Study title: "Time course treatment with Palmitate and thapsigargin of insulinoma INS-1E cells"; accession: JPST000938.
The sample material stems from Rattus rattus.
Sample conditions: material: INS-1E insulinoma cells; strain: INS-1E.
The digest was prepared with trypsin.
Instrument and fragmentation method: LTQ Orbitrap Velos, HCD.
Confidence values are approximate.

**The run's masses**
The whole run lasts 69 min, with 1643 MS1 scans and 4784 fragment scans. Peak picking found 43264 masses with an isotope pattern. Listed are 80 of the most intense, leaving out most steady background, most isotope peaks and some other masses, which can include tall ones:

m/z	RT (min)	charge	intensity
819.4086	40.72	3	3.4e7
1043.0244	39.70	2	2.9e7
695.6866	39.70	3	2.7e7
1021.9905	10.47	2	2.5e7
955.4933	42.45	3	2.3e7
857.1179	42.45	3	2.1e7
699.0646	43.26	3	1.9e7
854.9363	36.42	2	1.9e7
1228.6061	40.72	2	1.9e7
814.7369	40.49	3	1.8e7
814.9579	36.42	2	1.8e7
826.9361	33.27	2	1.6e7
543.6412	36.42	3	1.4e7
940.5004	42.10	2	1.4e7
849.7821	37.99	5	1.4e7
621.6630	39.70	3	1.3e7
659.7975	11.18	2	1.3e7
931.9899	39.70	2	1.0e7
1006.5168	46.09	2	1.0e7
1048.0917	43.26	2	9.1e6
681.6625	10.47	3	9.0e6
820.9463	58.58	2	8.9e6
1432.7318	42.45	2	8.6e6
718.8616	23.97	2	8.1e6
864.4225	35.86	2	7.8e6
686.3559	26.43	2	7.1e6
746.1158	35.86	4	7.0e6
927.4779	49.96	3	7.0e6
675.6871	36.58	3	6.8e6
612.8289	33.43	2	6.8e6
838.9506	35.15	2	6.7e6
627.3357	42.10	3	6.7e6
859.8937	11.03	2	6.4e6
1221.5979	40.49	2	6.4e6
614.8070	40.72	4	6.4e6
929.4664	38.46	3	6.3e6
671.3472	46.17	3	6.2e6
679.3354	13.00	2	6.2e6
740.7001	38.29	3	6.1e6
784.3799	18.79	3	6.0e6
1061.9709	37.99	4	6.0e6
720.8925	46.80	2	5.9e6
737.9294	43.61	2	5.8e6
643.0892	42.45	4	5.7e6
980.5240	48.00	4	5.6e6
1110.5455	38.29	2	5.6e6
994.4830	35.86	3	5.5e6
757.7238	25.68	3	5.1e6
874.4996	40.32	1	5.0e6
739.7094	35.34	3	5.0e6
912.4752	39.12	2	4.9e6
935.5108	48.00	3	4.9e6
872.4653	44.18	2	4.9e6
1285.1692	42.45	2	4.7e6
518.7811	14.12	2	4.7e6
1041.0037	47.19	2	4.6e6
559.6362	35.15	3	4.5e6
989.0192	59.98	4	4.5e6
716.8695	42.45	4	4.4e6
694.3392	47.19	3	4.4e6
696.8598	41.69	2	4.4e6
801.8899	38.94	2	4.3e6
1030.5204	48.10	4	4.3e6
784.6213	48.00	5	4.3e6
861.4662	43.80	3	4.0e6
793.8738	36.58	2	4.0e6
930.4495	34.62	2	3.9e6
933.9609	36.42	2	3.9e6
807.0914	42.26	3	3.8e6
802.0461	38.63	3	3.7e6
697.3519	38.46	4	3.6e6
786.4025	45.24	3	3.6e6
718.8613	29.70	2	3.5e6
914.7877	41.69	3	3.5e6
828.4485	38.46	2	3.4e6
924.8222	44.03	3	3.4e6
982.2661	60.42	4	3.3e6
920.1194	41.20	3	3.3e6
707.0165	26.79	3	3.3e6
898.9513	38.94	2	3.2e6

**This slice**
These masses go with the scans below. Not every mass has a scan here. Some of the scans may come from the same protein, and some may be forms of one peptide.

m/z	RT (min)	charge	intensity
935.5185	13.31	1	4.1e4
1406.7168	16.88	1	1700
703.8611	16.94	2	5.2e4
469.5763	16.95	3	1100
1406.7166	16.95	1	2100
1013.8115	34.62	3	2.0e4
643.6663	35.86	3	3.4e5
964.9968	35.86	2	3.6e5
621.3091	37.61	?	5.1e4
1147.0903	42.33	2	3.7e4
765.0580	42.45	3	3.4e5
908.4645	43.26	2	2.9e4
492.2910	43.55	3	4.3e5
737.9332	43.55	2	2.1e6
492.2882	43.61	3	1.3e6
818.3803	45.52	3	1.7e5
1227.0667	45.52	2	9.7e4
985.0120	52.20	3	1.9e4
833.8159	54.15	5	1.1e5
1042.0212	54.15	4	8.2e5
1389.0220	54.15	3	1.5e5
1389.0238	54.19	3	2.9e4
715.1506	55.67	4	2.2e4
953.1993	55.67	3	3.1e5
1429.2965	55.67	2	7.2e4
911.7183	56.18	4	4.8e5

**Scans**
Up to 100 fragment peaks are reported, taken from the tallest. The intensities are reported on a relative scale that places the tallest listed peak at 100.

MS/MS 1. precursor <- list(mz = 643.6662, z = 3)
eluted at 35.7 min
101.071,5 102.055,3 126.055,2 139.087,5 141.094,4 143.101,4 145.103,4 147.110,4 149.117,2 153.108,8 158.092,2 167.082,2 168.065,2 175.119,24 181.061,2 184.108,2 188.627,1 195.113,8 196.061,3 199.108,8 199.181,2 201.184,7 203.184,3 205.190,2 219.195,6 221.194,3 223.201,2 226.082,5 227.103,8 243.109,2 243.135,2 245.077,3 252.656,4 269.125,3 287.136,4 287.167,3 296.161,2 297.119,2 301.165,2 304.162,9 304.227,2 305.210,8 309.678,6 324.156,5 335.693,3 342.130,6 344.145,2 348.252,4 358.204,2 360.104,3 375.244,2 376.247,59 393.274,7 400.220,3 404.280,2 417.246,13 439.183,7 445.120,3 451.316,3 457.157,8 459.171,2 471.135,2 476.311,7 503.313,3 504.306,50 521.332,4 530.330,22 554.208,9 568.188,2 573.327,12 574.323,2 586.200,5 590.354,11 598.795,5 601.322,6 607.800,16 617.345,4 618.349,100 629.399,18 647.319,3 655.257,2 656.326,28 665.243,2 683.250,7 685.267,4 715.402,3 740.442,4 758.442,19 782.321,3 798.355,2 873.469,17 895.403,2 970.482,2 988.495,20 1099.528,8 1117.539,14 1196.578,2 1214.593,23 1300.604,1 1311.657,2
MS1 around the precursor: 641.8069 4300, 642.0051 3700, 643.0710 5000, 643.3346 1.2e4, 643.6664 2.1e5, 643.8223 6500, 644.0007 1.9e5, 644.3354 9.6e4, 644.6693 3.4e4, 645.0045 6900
Best hit: (+304.21)-AQNPPEDDEVLIER - 0.99
Fragment annotation:
mz,ion
175.119,y1
304.162,y2
417.246,y3
530.330,y4
629.399,y5
758.442,y6
873.469,y7
988.495,y8
1117.539,y9
1214.593,y10
607.800,y10++
656.326,y11++
376.247,b1
504.306,b2
618.349,b3
715.402,b4
1300.604,b9
158.092,y1-NH3
287.136,y2-NH3
400.220,y3-NH3
970.482,y8-H2O
1099.528,y9-H2O
1196.578,y10-H2O
598.795,y10-H2O++
647.319,y11-H2O++
601.322,b3-NH3
348.252,a1
476.311,a2
590.354,a3
195.113,PP internal
199.108,PE-CO internal
227.103,PE internal
243.109,QN internal
243.135,IE internal
245.077,ED internal
324.156,PPE internal
342.130,PED internal
344.145,DEV internal
360.104,EDD internal
439.183,PPED internal
457.157,PEDD internal
459.171,DDEV internal
554.208,PPEDD internal
586.200,PEDDE internal
683.250,PPEDDE internal
685.267,PEDDEV internal
101.071,Q immonium
102.055,E immonium
305.210,intact tag

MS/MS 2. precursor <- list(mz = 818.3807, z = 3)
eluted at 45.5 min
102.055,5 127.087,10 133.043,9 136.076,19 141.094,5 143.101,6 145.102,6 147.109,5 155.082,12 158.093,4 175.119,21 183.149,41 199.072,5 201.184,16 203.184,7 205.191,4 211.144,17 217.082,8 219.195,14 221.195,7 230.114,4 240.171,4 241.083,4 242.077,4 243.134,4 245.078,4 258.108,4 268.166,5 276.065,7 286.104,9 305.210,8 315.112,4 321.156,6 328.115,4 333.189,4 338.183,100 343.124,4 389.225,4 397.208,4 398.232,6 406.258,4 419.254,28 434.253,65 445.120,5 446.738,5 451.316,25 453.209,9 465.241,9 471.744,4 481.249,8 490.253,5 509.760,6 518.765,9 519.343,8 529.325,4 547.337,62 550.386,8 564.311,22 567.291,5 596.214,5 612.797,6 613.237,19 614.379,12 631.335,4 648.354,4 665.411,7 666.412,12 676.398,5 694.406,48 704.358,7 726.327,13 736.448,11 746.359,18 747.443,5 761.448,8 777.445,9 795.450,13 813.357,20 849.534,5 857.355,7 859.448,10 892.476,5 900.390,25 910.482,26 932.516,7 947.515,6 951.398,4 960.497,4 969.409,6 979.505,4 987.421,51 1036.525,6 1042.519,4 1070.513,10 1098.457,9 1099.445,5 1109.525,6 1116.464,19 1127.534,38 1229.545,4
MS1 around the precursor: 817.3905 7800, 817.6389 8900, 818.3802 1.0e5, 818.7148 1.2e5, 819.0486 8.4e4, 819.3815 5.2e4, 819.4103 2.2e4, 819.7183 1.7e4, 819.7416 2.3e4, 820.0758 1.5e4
Best hit: (+304.21)-ELFTDC(+57.02)GPLESSSLC(+57.02)DYR - 0.99
Fragment annotation:
mz,ion
175.119,y1
338.183,y2
453.209,y3
613.237,y4
726.327,y5
813.357,y6
900.390,y7
987.421,y8
1116.464,y9
1229.545,y10
434.253,b1
547.337,b2
694.406,b3
795.450,b4
910.482,b5
1070.513,b6
1127.534,b7
158.093,y1-NH3
321.156,y2-NH3
596.214,y4-NH3
969.409,y8-H2O
1098.457,y9-H2O
1099.445,y9-NH3
529.325,b2-H2O
676.398,b3-H2O
777.445,b4-H2O
892.476,b5-H2O
1109.525,b7-H2O
406.258,a1
519.343,a2
666.412,a3
1042.519,a6
127.087,GP-CO internal
155.082,GP internal
183.149,PL-CO internal
199.072,TD-H2O internal
211.144,PL internal
217.082,TD internal
243.134,LE internal
268.166,GPL internal
276.065,DC(+57.02) internal
315.112,C(+57.02)GP internal
397.208,GPLE internal
102.055,E immonium
133.043,C(cam) immonium
136.076,Y immonium
305.210,intact tag

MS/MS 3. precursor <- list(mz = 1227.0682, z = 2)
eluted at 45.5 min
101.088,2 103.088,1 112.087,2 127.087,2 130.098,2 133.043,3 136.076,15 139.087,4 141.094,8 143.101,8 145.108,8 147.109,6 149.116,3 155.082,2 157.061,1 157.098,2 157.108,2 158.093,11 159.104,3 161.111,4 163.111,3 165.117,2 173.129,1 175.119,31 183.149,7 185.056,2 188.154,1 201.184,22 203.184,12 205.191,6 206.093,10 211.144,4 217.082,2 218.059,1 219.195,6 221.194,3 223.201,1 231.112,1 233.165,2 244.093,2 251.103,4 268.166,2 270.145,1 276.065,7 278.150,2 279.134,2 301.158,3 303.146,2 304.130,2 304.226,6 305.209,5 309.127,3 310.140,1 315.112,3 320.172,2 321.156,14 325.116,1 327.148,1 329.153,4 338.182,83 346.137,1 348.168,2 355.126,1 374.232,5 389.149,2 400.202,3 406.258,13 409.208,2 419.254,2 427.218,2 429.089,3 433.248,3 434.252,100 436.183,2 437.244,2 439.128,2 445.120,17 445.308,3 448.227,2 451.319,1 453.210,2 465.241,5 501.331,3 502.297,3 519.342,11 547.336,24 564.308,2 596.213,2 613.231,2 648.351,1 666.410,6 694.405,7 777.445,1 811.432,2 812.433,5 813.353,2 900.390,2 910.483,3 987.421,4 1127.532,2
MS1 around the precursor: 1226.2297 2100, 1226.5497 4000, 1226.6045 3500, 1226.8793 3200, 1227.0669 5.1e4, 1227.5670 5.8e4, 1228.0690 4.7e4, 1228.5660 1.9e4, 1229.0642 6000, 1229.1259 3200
Same neutral mass as scan 2, in a different charge state and at about the same time. Shared peaks include scan 2's b7, y1, y2, y3, y4, y6, y7 and y8.
Best hit: (+304.21)-ELFTDC(+57.02)GPLESSSLC(+57.02)DYR - 0.99
Fragment annotation:
mz,ion
175.119,y1
338.182,y2
453.210,y3
613.231,y4
813.353,y6
900.390,y7
987.421,y8
434.252,b1
547.336,b2
694.405,b3
910.483,b5
1127.532,b7
157.108,y1-H2O
158.093,y1-NH3
320.172,y2-H2O
321.156,y2-NH3
436.183,y3-NH3
596.213,y4-NH3
777.445,b4-H2O
406.258,a1
519.342,a2
666.410,a3
127.087,GP-CO internal
155.082,GP internal
183.149,PL-CO internal
211.144,PL internal
217.082,TD internal
218.059,C(+57.02)G internal
268.166,GPL internal
276.065,DC(+57.02) internal
315.112,C(+57.02)GP internal
389.149,LC(+57.02)D internal
427.218,PLES internal
439.128,C(+57.02)DY internal
112.087,R-NH3 immonium
133.043,C(cam) immonium
136.076,Y immonium
305.209,intact tag

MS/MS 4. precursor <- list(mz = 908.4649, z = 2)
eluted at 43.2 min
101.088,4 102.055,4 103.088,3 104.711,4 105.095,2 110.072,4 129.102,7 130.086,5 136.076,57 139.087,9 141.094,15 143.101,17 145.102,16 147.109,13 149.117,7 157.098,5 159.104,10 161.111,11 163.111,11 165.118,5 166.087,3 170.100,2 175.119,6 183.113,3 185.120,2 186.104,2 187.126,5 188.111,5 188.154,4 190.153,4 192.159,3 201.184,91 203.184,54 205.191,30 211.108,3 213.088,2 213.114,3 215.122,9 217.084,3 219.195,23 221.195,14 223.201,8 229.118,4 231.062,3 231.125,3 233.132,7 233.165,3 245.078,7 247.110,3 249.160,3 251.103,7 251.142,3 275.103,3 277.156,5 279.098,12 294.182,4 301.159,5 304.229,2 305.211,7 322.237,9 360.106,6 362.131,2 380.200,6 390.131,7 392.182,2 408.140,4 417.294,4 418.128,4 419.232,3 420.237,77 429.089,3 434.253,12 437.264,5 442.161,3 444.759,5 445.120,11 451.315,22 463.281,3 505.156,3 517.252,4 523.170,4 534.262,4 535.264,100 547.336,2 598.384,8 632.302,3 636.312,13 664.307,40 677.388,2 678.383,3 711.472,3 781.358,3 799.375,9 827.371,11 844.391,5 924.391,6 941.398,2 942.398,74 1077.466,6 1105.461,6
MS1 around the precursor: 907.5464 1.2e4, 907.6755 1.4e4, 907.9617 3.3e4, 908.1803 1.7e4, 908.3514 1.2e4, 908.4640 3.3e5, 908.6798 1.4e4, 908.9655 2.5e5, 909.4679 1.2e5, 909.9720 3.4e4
Best hit: (+304.21)-DDEYDYLFK(+304.21) - 0.99
Fragment annotation:
mz,ion
451.315,y1
598.384,y2
711.472,y3
420.237,b1
535.264,b2
664.307,b3
827.371,b4
942.398,b5
1105.461,b6
517.252,b2-H2O
924.391,b5-H2O
636.312,a3
799.375,a4
1077.466,a6
390.131,DEY-H2O internal
392.182,DYL internal
408.140,DEY internal
442.161,YDY internal
523.170,DEYD internal
102.055,E immonium
136.076,Y immonium
305.211,intact tag

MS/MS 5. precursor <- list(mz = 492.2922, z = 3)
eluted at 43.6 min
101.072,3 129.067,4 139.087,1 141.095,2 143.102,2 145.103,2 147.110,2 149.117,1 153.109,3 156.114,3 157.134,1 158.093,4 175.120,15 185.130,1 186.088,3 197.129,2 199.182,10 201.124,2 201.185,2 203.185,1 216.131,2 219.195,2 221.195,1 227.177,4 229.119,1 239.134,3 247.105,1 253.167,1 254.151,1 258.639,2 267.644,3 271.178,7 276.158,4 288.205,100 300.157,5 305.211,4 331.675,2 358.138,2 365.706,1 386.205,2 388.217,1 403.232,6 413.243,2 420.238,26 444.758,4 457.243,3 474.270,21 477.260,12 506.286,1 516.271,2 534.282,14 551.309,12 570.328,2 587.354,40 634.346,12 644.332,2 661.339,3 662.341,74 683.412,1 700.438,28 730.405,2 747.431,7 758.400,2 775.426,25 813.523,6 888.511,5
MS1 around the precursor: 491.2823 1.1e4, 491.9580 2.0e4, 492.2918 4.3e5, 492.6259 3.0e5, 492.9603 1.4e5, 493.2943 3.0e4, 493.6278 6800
Best hit: (+304.21)-N(+0.98)GGQILIADLR - 0.90
Fragment annotation:
mz,ion
175.120,y1
288.205,y2
403.232,y3
474.270,y4
587.354,y5
700.438,y6
813.523,y7
420.238,b1
477.260,b2
534.282,b3
662.341,b4
775.426,b5
888.511,b6
158.093,y1-NH3
271.178,y2-NH3
386.205,y3-NH3
457.243,y4-NH3
570.328,y5-NH3
683.412,y6-NH3
516.271,b3-H2O
644.332,b4-H2O
758.400,b5-NH3
506.286,a3
634.346,a4
747.431,a5
157.134,IA-CO internal
185.130,IA internal
186.088,GQ internal
199.182,IL-CO internal
201.124,DL-CO internal
227.177,IL internal
229.119,DL internal
300.157,IAD internal
413.243,LIAD internal
101.072,Q immonium
305.211,intact tag

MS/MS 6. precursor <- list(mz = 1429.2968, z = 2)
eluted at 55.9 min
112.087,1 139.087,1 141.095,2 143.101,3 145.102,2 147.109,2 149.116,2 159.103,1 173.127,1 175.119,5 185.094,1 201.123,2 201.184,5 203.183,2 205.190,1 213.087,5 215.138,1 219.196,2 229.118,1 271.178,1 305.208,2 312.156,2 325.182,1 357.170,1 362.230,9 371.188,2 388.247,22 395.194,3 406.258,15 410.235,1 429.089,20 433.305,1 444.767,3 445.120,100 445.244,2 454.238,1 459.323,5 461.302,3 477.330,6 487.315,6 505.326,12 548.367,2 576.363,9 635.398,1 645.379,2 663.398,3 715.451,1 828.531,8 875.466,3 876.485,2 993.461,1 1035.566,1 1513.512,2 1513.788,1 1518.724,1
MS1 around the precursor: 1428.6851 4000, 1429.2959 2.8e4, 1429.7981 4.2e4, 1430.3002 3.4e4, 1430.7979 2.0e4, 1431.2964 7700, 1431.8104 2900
Best hit: (+304.21)-TVASPDVTVEAAVEQIDIGGVTLLR - 0.90
Fragment annotation:
mz,ion
175.119,y1
715.451,y7
828.531,y8
406.258,b1
505.326,b2
576.363,b3
663.398,b4
875.466,b6
271.178,y2-NH3
487.315,b2-H2O
645.379,b4-H2O
477.330,a2
548.367,a3
635.398,a4
312.156,PDV internal
357.170,VEQ internal
371.188,EQI internal
112.087,R-NH3 immonium
305.208,intact tag

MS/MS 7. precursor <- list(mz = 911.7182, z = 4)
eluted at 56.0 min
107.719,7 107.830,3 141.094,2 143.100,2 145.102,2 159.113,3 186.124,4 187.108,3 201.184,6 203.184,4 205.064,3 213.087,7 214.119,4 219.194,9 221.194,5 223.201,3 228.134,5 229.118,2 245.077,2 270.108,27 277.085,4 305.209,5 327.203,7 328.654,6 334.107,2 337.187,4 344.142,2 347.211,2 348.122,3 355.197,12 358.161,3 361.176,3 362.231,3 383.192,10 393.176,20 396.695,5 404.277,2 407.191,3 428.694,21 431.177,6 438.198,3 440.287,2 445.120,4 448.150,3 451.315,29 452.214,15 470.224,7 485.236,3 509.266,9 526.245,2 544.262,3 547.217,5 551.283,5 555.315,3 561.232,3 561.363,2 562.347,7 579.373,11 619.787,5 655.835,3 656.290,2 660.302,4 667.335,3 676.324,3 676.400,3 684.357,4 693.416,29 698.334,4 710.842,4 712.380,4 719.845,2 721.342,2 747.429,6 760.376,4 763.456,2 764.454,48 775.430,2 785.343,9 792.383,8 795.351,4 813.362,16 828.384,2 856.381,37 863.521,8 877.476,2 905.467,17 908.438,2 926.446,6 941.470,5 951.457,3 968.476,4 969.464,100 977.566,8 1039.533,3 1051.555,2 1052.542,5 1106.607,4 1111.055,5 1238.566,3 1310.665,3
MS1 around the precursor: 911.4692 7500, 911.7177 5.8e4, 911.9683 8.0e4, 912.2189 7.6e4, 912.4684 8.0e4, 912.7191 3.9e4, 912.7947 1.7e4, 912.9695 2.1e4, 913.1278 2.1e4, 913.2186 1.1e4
Best hit: (+304.21)-GMM(+31.99)EALPDGLSVEDILNVLGM(+15.99)ENVANQK(+304.21) - 0.50 / (+304.21)-GM(+31.99)MEALPDGLSVEDILNVLGM(+15.99)ENVANQK(+304.21) - 0.40
Too few site-determining ions to place the modification firmly.
Fragment annotation, assuming the first:
mz,ion
451.315,y1
579.373,y2
693.416,y3
347.211,y3++
764.454,y4
863.521,y5
977.566,y6
1106.607,y7
1310.665,y9
655.835,y9++
712.380,y10++
362.231,b1
785.343,b4
856.381,b5
969.464,b6
1238.566,b9
561.363,y2-H2O
562.347,y2-NH3
747.429,y4-NH3
951.457,b6-H2O
828.384,a5
941.470,a6
159.113,SV-CO internal
186.124,NV-CO internal
187.108,SV internal
205.064,GM(+15.99) internal
213.087,PD internal
214.119,NV internal
228.134,LN internal
229.118,VE internal
245.077,ED internal
270.108,PDG internal
277.085,M(+15.99)E internal
327.203,LNV internal
334.107,GM(+15.99)E internal
344.142,VED internal
358.161,EDI internal
383.192,LPDG internal
431.177,SVED internal
440.287,ILNV internal
448.150,GM(+15.99)EN internal
470.224,PDGLS internal
305.209,intact tag

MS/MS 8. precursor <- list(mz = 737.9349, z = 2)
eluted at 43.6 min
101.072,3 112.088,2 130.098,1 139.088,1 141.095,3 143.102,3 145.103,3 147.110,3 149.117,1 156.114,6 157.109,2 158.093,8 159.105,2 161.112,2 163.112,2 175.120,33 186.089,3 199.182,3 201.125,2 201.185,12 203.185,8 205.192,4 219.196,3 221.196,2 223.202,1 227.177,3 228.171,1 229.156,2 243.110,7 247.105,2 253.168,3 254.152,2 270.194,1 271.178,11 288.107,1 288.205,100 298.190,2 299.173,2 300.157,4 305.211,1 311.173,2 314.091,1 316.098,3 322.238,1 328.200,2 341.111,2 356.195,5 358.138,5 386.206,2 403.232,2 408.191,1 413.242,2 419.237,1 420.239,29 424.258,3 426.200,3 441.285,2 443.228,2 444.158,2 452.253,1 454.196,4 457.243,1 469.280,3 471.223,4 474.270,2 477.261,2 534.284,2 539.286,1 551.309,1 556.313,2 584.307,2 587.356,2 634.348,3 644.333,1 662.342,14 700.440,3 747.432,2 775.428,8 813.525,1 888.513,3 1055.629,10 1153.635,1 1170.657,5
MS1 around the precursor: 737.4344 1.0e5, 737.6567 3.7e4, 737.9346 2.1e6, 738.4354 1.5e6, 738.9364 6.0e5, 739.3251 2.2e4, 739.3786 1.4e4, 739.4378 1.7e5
Same neutral mass as scan 5, in a different charge state and at about the same time. Recurring here: scan 5's b6, y1, y2, y3, y4, y5, y6 and y7.
Best hit: (+304.21)-N(+0.98)GGQILIADLR - 0.90
Fragment annotation:
mz,ion
175.120,y1
288.205,y2
403.232,y3
474.270,y4
587.356,y5
700.440,y6
813.525,y7
1055.629,y10
420.239,b1
477.261,b2
534.284,b3
662.342,b4
775.428,b5
888.513,b6
157.109,y1-H2O
158.093,y1-NH3
270.194,y2-H2O
271.178,y2-NH3
386.206,y3-NH3
457.243,y4-NH3
644.333,b4-H2O
634.348,a4
747.432,a5
186.089,GQ internal
199.182,IL-CO internal
227.177,IL internal
243.110,GGQ internal
299.173,GQI internal
300.157,IAD internal
356.195,GGQI internal
413.242,LIAD internal
101.072,Q immonium
112.088,R-NH3 immonium
305.211,intact tag

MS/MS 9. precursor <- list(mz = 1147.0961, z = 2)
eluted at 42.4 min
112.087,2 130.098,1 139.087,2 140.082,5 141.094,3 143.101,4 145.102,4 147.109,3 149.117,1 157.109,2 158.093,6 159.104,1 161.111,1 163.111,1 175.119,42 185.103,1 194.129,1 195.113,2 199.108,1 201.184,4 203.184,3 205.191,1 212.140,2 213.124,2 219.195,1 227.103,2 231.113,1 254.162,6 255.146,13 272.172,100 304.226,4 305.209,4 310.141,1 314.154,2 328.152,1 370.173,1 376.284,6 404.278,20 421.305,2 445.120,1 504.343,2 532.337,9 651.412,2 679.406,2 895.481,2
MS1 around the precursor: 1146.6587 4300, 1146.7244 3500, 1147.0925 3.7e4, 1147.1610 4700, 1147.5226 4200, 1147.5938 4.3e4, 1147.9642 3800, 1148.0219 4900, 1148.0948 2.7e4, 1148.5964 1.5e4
Best hit: (+304.21)-VQFTDAGNLEPETSLDPR - 0.90
Fragment annotation:
mz,ion
175.119,y1
272.172,y2
404.278,b1
532.337,b2
679.406,b3
895.481,b5
157.109,y1-H2O
158.093,y1-NH3
254.162,y2-H2O
255.146,y2-NH3
370.173,y3-NH3
376.284,a1
504.343,a2
651.412,a3
199.108,EP-CO internal
227.103,EP internal
310.141,PET-H2O internal
328.152,PET internal
112.087,R-NH3 immonium
305.209,intact tag

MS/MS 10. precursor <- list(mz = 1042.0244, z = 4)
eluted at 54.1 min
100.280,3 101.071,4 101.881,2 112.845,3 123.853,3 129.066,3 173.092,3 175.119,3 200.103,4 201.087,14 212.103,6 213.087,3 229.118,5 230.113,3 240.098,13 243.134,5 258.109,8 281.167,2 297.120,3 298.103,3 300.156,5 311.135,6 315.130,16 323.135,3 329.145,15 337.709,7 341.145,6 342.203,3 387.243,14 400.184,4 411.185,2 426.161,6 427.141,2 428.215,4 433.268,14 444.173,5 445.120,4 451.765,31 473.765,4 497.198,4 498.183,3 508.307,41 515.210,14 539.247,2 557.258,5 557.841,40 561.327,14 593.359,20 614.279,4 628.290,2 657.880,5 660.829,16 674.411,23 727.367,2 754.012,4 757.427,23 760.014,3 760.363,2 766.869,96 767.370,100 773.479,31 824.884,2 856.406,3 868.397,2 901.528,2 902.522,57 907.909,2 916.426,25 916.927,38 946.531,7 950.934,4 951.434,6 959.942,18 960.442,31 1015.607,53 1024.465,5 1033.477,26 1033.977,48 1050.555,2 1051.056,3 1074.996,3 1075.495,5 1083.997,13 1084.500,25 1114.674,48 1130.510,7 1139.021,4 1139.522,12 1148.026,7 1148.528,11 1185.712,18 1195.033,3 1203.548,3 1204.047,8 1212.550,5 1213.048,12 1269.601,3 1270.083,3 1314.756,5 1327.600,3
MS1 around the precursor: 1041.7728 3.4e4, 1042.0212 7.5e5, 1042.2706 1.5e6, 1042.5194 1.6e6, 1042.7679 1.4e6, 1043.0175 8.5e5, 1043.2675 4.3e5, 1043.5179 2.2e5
Best hit: (+304.21)-QQLVELVAEQADLEQTFSPSDPDC(+57.02)VDRLLQC(+57.02)TR - 0.90
Fragment annotation:
mz,ion
175.119,y1
946.531,y7
473.765,y7++
660.829,y10++
766.869,y12++
916.426,y15++
959.942,y16++
1033.477,y17++
1083.997,y18++
1148.026,y19++
1212.550,y20++
433.268,b1
561.327,b2
674.411,b3
773.479,b4
902.522,b5
1015.607,b6
1114.674,b7
1185.712,b8
1314.756,b9
907.909,y15-NH3++
950.934,y16-H2O++
951.434,y16-NH3++
1024.465,y17-H2O++
1074.996,y18-H2O++
1075.495,y18-NH3++
1139.021,y19-H2O++
1139.522,y19-NH3++
1203.548,y20-H2O++
1204.047,y20-NH3++
173.092,AE-CO internal
200.103,QA internal
201.087,AE internal
212.103,QT-H2O internal
213.087,DP internal
229.118,VE internal
230.113,QT internal
240.098,EQ-H2O internal
243.134,EL internal
258.109,EQ internal
300.156,VAE internal
311.135,AEQ-H2O internal
315.130,QAD internal
329.145,AEQ internal
342.203,LVE internal
400.184,AEQA internal
428.215,VAEQ internal
444.173,EQAD internal
101.071,Q immonium
767.370,y12++ iso1
916.927,y15++ iso1
960.442,y16++ iso1
1033.977,y17++ iso1
1084.500,y18++ iso1
1148.528,y19++ iso1
1213.048,y20++ iso1

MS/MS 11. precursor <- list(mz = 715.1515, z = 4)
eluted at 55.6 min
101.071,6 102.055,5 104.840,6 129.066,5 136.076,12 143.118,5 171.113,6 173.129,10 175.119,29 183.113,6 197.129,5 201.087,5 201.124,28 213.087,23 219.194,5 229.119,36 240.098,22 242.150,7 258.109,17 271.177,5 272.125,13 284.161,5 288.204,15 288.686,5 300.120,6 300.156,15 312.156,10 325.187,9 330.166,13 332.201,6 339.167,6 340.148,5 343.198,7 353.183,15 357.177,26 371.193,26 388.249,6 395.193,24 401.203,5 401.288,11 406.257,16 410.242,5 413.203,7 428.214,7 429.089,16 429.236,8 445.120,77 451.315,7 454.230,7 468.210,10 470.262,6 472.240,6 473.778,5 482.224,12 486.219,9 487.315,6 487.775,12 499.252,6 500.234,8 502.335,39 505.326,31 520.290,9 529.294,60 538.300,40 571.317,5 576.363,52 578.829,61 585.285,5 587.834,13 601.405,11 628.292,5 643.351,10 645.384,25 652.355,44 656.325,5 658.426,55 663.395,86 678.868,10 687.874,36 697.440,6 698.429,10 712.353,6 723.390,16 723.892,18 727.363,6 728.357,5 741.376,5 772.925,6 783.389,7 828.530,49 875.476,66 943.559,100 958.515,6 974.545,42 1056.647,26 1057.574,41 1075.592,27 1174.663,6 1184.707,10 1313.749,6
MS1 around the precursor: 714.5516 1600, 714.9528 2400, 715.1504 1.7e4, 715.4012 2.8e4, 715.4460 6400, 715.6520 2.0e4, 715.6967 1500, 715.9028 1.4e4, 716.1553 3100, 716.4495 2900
The same neutral mass as scan 6, at another charge and at about the same time. The peaks in common include that scan's b1, b2, b3, b4, b6, y1 and y8.
Best hit: (+304.21)-TVASPDVTVEAAVEQIDIGGVTLLR - 0.99
Fragment annotation:
mz,ion
175.119,y1
288.204,y2
401.288,y3
502.335,y4
601.405,y5
658.426,y6
828.530,y8
943.559,y9
1056.647,y10
1184.707,y11
1313.749,y12
571.317,y22++++
406.257,b1
505.326,b2
576.363,b3
663.395,b4
875.476,b6
974.545,b7
1075.592,b8
1174.663,b9
271.177,y2-NH3
697.440,y7-H2O
698.429,y7-NH3
487.315,b2-H2O
645.384,b4-H2O
1057.574,b8-H2O
143.118,VA-CO internal
171.113,VA internal
173.129,VT-CO internal
183.113,VT-H2O internal
201.087,EA internal
201.124,VT internal
213.087,PD internal
229.119,VE internal
240.098,EQ-H2O internal
242.150,QI internal
258.109,EQ internal
272.125,EAA internal
300.120,SPD internal
300.156,VEA internal
312.156,PDV internal
330.166,TVE internal
339.167,VEQ-H2O internal
353.183,EQI-H2O internal
357.177,VEQ internal
371.193,EQI internal
401.203,TVEA internal
413.203,PDVT internal
428.214,AVEQ internal
429.236,VTVE internal
470.262,VEQI internal
486.219,EQID internal
101.071,Q immonium
102.055,E immonium

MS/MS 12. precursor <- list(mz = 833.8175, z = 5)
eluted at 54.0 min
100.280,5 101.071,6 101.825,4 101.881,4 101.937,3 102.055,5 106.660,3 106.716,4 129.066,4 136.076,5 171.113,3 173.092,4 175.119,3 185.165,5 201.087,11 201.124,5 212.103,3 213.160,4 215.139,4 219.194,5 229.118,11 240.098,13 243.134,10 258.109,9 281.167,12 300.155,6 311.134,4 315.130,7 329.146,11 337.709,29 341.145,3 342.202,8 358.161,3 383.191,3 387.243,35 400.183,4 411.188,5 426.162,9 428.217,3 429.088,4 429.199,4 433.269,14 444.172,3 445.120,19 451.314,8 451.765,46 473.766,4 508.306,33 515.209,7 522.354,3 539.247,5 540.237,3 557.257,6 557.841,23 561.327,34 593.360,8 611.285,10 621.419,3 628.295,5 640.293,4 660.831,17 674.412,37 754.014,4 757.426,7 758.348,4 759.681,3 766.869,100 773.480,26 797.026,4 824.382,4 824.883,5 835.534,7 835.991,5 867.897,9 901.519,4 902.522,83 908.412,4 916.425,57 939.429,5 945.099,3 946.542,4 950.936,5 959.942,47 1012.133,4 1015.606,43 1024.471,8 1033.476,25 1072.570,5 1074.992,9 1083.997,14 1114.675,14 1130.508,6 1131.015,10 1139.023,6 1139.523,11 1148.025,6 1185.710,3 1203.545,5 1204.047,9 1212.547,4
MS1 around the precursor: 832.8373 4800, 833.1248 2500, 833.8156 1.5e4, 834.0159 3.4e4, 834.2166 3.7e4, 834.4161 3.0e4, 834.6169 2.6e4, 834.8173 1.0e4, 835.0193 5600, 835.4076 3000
Same neutral mass as scan 10, at another charge and at about the same time. The peaks in common include that scan's y10++, y12++, y15++, y16++, y17++, y18++, y19++ and y20++.
Best hit: (+304.21)-QQLVELVAEQADLEQTFSPSDPDC(+57.02)VDRLLQC(+57.02)TR - 0.99
Fragment annotation:
mz,ion
175.119,y1
473.766,y7++
660.831,y10++
766.869,y12++
824.382,y13++
867.897,y14++
916.425,y15++
611.285,y15+++
959.942,y16++
640.293,y16+++
1033.476,y17++
1083.997,y18++
1148.025,y19++
1212.547,y20++
908.412,y23+++
433.269,b1
561.327,b2
674.412,b3
773.480,b4
902.522,b5
1015.606,b6
1114.675,b7
1185.710,b8
758.348,y12-NH3++
950.936,y16-H2O++
1024.471,y17-H2O++
1074.992,y18-H2O++
1139.023,y19-H2O++
1139.523,y19-NH3++
1203.545,y20-H2O++
1204.047,y20-NH3++
171.113,VA internal
173.092,AE-CO internal
185.165,LV-CO internal
201.087,AE internal
201.124,VE-CO internal
213.160,LV internal
215.139,EL-CO internal
229.118,VE internal
240.098,EQ-H2O internal
243.134,EL internal
258.109,EQ internal
300.155,VAE internal
311.134,AEQ-H2O internal
315.130,QAD internal
329.146,AEQ internal
342.202,LVE internal
358.161,DLE internal
400.183,AEQA internal
428.217,VAEQ internal
429.199,ADLE internal
444.172,EQAD internal
101.071,Q immonium
102.055,E immonium
824.883,y13++ iso1

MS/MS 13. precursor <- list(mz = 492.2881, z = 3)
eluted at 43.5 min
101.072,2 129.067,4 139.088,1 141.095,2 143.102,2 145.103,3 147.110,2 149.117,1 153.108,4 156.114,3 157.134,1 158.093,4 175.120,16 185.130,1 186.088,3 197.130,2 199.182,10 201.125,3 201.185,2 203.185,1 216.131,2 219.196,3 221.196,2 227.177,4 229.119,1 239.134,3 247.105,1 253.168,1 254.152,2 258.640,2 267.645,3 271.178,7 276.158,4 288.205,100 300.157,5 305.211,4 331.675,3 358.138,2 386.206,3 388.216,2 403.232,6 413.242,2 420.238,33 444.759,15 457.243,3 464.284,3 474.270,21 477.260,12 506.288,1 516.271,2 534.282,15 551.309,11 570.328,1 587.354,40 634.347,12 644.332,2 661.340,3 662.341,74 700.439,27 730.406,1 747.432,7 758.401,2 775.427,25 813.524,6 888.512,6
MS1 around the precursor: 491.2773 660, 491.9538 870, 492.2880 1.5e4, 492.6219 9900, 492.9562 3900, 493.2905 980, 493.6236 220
Same precursor as scan 5 and at about the same time. The peaks in common include that scan's b6, y1, y2, y3, y4, y5, y6 and y7.
Best hit: (+304.21)-N(+0.98)GGQILIADLR - 0.99
Fragment annotation:
mz,ion
175.120,y1
288.205,y2
403.232,y3
474.270,y4
587.354,y5
700.439,y6
813.524,y7
420.238,b1
477.260,b2
534.282,b3
662.341,b4
775.427,b5
888.512,b6
158.093,y1-NH3
271.178,y2-NH3
386.206,y3-NH3
457.243,y4-NH3
570.328,y5-NH3
516.271,b3-H2O
644.332,b4-H2O
758.401,b5-NH3
506.288,a3
634.347,a4
747.432,a5
157.134,IA-CO internal
185.130,IA internal
186.088,GQ internal
199.182,IL-CO internal
201.125,DL-CO internal
227.177,IL internal
229.119,DL internal
300.157,IAD internal
413.242,LIAD internal
101.072,Q immonium
305.211,intact tag

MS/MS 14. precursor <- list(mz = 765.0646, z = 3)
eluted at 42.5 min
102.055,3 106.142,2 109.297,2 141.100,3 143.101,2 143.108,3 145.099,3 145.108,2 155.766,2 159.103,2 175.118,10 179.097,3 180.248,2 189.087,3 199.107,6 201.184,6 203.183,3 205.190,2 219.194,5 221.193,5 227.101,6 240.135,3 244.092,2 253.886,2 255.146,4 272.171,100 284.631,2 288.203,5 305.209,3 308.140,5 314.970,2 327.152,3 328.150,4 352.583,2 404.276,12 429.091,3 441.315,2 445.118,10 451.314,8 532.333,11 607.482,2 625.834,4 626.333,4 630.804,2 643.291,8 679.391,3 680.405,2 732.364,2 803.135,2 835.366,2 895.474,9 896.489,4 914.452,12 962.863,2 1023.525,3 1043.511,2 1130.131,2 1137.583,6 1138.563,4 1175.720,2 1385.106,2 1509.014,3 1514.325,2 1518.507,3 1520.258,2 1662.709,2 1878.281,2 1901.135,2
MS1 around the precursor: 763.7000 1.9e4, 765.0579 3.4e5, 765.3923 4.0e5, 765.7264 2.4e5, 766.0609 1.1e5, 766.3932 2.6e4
The same neutral mass as scan 9, at another charge and at about the same time. Shared peaks include that scan's b1, b2, b3, b5, y1 and y2.
Best hit: (+304.21)-VQFTDAGNLEPETSLDPR - 0.90
Fragment annotation:
mz,ion
175.118,y1
272.171,y2
914.452,y8
1043.511,y9
404.276,b1
532.333,b2
679.391,b3
895.474,b5
1023.525,b7
1137.583,b8
255.146,y2-NH3
1138.563,y10-H2O
189.087,TS internal
199.107,EP-CO internal
227.101,EP internal
244.092,DAG internal
328.150,PET internal
643.291,PETSLD internal
102.055,E immonium
305.209,intact tag
680.405,b3 iso1
896.489,b5 iso1

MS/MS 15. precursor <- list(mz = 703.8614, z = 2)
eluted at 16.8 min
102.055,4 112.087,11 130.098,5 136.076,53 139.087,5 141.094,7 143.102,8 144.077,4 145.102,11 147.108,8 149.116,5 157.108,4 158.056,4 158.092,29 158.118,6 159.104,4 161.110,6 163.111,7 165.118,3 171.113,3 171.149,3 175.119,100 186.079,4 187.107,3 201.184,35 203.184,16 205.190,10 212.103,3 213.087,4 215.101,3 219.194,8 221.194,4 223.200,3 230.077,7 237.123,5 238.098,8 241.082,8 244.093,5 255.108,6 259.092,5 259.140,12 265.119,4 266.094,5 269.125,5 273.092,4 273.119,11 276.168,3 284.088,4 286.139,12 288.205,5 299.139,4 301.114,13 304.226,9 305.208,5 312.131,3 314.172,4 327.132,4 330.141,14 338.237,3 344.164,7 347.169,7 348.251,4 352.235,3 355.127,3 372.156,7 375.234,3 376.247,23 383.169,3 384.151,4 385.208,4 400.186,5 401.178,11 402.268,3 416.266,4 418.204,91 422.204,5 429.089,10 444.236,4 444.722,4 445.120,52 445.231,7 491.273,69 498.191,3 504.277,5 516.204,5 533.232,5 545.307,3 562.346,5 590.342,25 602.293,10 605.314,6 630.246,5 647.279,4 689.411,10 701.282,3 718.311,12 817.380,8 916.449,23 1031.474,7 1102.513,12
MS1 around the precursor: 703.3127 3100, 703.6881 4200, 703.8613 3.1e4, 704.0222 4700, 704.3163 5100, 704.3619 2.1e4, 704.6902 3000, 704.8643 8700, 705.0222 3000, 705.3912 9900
Best hit: (+304.21)-ADVVANDAGDR - 0.99
Fragment annotation:
mz,ion
175.119,y1
347.169,y3
418.204,y4
533.232,y5
647.279,y6
718.311,y7
817.380,y8
916.449,y9
1031.474,y10
376.247,b1
491.273,b2
590.342,b3
689.411,b4
157.108,y1-H2O
158.092,y1-NH3
273.119,y2-NH3
330.141,y3-NH3
401.178,y4-NH3
516.204,y5-NH3
630.246,y6-NH3
701.282,y7-NH3
348.251,a1
562.346,a3
171.113,VA internal
187.107,DV-CO internal
215.101,DV internal
230.077,ND internal
244.093,DAG internal
301.114,AND internal
314.172,DVV internal
372.156,ANDA internal
385.208,DVVA internal
400.186,VAND internal
112.087,R-NH3 immonium
305.208,intact tag

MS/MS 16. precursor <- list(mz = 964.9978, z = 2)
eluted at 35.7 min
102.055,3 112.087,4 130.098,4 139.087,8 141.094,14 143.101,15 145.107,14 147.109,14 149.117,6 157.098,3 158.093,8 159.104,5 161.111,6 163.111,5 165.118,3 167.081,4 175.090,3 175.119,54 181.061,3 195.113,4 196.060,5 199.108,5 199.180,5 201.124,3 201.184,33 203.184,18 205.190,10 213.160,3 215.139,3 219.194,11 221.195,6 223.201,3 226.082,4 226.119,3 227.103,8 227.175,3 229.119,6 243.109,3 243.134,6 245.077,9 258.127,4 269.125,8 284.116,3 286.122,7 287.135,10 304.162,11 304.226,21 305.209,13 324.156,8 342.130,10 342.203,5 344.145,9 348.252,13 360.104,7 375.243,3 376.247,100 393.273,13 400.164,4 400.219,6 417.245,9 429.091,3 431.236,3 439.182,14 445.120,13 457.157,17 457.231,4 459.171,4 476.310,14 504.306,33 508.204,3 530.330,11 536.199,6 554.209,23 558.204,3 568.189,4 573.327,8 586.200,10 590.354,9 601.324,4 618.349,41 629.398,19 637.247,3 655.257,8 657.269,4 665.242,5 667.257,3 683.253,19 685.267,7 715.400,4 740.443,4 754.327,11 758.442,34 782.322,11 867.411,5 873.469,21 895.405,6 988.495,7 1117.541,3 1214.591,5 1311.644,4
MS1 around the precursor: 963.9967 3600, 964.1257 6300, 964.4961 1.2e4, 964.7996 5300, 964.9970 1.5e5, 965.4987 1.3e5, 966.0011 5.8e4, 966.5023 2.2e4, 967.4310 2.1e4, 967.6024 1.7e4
Same neutral mass as scan 1, in a different charge state and at about the same time. Recurring here: that scan's y3, y4, y5, y6, y7, y8, y9 and y10.
Best hit: (+304.21)-AQNPPEDDEVLIER - 0.99
Fragment annotation:
mz,ion
175.119,y1
304.162,y2
417.245,y3
530.330,y4
629.398,y5
758.442,y6
873.469,y7
988.495,y8
1117.541,y9
1214.591,y10
1311.644,y11
376.247,b1
504.306,b2
618.349,b3
715.400,b4
158.093,y1-NH3
287.135,y2-NH3
400.219,y3-NH3
601.324,b3-NH3
348.252,a1
476.310,a2
590.354,a3
195.113,PP internal
199.108,PE-CO internal
199.180,LI-CO internal
201.124,EV-CO internal
213.160,VL internal
215.139,IE-CO internal
227.103,PE internal
227.175,LI internal
229.119,EV internal
243.109,QN internal
243.134,IE internal
245.077,ED internal
324.156,PPE internal
342.130,PED internal
342.203,EVL internal
344.145,DEV internal
360.104,EDD internal
439.182,PPED internal
457.157,PEDD internal
457.231,DEVL internal
459.171,DDEV internal
554.209,PPEDD internal
586.200,PEDDE internal
683.253,PPEDDE internal
685.267,PEDDEV internal
102.055,E immonium
112.087,R-NH3 immonium
305.209,intact tag

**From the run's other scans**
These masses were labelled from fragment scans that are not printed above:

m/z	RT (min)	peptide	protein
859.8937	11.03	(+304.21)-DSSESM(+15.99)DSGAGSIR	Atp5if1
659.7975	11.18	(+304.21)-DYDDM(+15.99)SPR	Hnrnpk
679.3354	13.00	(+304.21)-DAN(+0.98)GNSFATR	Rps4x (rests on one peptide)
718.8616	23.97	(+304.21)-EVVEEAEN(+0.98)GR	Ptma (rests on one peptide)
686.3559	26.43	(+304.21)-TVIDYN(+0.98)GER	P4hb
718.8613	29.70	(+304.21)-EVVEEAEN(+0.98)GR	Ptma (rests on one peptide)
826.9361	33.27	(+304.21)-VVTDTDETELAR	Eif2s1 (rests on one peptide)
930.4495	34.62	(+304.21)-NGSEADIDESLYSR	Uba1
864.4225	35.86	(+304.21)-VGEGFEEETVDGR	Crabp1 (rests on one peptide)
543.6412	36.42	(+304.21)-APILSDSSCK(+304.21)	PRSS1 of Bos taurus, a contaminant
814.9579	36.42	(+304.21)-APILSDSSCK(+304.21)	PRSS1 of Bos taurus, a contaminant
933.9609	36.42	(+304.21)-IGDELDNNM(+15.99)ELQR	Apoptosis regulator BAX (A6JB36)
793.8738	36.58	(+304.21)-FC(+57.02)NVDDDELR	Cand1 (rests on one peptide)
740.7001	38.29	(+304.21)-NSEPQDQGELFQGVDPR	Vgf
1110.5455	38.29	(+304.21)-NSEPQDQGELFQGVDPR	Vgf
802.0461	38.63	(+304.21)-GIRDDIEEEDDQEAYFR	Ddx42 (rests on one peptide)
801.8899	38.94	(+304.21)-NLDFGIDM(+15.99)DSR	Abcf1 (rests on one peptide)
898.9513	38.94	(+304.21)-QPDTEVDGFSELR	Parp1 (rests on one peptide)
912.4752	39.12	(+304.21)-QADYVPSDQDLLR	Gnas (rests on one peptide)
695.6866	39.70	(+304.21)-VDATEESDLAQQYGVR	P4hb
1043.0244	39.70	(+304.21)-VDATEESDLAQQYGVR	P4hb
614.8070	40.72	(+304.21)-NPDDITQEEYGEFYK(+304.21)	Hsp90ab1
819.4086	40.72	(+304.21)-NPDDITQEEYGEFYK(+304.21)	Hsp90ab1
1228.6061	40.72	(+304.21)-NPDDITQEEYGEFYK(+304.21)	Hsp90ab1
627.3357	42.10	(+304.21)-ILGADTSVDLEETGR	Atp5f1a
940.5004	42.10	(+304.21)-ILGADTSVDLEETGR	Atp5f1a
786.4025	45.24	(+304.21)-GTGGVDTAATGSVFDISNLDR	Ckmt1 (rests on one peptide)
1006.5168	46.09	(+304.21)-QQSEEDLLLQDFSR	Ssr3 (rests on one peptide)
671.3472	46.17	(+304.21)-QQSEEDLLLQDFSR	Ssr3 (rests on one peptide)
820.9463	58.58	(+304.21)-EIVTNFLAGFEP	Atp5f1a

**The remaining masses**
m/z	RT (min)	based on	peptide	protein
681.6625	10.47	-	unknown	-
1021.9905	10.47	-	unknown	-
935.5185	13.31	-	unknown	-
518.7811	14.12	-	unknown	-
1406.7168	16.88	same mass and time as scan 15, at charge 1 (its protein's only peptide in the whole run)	(+304.21)-ADVVANDAGDR	Hspa14 (rests on one peptide)
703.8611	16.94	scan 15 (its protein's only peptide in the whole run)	(+304.21)-ADVVANDAGDR	Hspa14 (rests on one peptide)
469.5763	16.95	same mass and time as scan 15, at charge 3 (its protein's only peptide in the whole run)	(+304.21)-ADVVANDAGDR	Hspa14 (rests on one peptide)
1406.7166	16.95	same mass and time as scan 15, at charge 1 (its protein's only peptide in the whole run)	(+304.21)-ADVVANDAGDR	Hspa14 (rests on one peptide)
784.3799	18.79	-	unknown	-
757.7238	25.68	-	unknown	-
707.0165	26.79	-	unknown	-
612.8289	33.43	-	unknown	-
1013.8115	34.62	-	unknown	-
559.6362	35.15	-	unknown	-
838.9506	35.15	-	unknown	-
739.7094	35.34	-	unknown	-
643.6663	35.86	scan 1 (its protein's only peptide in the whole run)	(+304.21)-AQNPPEDDEVLIER	Trim56 (rests on one peptide)
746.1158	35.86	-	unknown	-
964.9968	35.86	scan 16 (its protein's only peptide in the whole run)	(+304.21)-AQNPPEDDEVLIER	Trim56 (rests on one peptide)
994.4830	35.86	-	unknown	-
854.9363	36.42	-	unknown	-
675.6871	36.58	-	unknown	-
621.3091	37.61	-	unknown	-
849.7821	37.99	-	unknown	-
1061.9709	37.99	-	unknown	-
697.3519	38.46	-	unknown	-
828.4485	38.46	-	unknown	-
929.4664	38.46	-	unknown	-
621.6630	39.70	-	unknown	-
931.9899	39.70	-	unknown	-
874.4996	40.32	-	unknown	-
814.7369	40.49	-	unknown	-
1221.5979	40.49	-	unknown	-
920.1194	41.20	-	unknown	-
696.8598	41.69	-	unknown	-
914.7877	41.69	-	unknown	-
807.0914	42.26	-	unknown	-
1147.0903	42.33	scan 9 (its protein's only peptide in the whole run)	(+304.21)-VQFTDAGNLEPETSLDPR	Zw10 (rests on one peptide)
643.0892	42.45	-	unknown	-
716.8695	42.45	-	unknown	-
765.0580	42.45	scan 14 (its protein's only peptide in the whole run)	(+304.21)-VQFTDAGNLEPETSLDPR	Zw10 (rests on one peptide)
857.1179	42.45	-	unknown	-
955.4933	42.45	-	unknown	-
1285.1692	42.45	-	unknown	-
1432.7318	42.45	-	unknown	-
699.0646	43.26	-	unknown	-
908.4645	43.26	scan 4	(+304.21)-DDEYDYLFK(+304.21)	Rab11a (or a close relative)
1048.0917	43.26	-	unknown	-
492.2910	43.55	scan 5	(+304.21)-N(+0.98)GGQILIADLR	Sec13
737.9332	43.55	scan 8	(+304.21)-N(+0.98)GGQILIADLR	Sec13
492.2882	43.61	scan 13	(+304.21)-N(+0.98)GGQILIADLR	Sec13
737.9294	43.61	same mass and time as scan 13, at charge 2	(+304.21)-N(+0.98)GGQILIADLR	Sec13
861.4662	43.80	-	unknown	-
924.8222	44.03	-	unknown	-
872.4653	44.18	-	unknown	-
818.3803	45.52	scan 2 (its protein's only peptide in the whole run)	(+304.21)-ELFTDC(+57.02)GPLESSSLC(+57.02)DYR	Clcn3 (rests on one peptide)
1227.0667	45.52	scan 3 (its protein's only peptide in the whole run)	(+304.21)-ELFTDC(+57.02)GPLESSSLC(+57.02)DYR	Clcn3 (rests on one peptide)
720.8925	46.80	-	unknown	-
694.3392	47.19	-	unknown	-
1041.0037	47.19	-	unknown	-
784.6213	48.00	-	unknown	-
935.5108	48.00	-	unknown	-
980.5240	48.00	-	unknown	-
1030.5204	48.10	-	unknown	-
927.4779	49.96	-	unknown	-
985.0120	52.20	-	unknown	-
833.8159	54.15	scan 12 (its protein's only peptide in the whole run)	(+304.21)-QQLVELVAEQADLEQTFSPSDPDC(+57.02)VDRLLQC(+57.02)TR	Api5 (rests on one peptide)
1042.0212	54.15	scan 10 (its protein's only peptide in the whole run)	(+304.21)-QQLVELVAEQADLEQTFSPSDPDC(+57.02)VDRLLQC(+57.02)TR	Api5 (rests on one peptide)
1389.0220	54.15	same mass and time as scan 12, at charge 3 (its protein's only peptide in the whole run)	(+304.21)-QQLVELVAEQADLEQTFSPSDPDC(+57.02)VDRLLQC(+57.02)TR	Api5 (rests on one peptide)
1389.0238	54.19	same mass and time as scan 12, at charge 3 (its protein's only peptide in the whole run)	(+304.21)-QQLVELVAEQADLEQTFSPSDPDC(+57.02)VDRLLQC(+57.02)TR	Api5 (rests on one peptide)
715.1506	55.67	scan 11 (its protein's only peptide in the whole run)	(+304.21)-TVASPDVTVEAAVEQIDIGGVTLLR	Atic (rests on one peptide)
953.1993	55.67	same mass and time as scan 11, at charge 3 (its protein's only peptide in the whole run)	(+304.21)-TVASPDVTVEAAVEQIDIGGVTLLR	Atic (rests on one peptide)
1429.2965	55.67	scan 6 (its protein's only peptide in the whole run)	(+304.21)-TVASPDVTVEAAVEQIDIGGVTLLR	Atic (rests on one peptide)
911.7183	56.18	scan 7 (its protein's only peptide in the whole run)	(+304.21)-GMM(+31.99)EALPDGLSVEDILNVLGM(+15.99)ENVANQK(+304.21) (site uncertain)	Scg2 (rests on one peptide)
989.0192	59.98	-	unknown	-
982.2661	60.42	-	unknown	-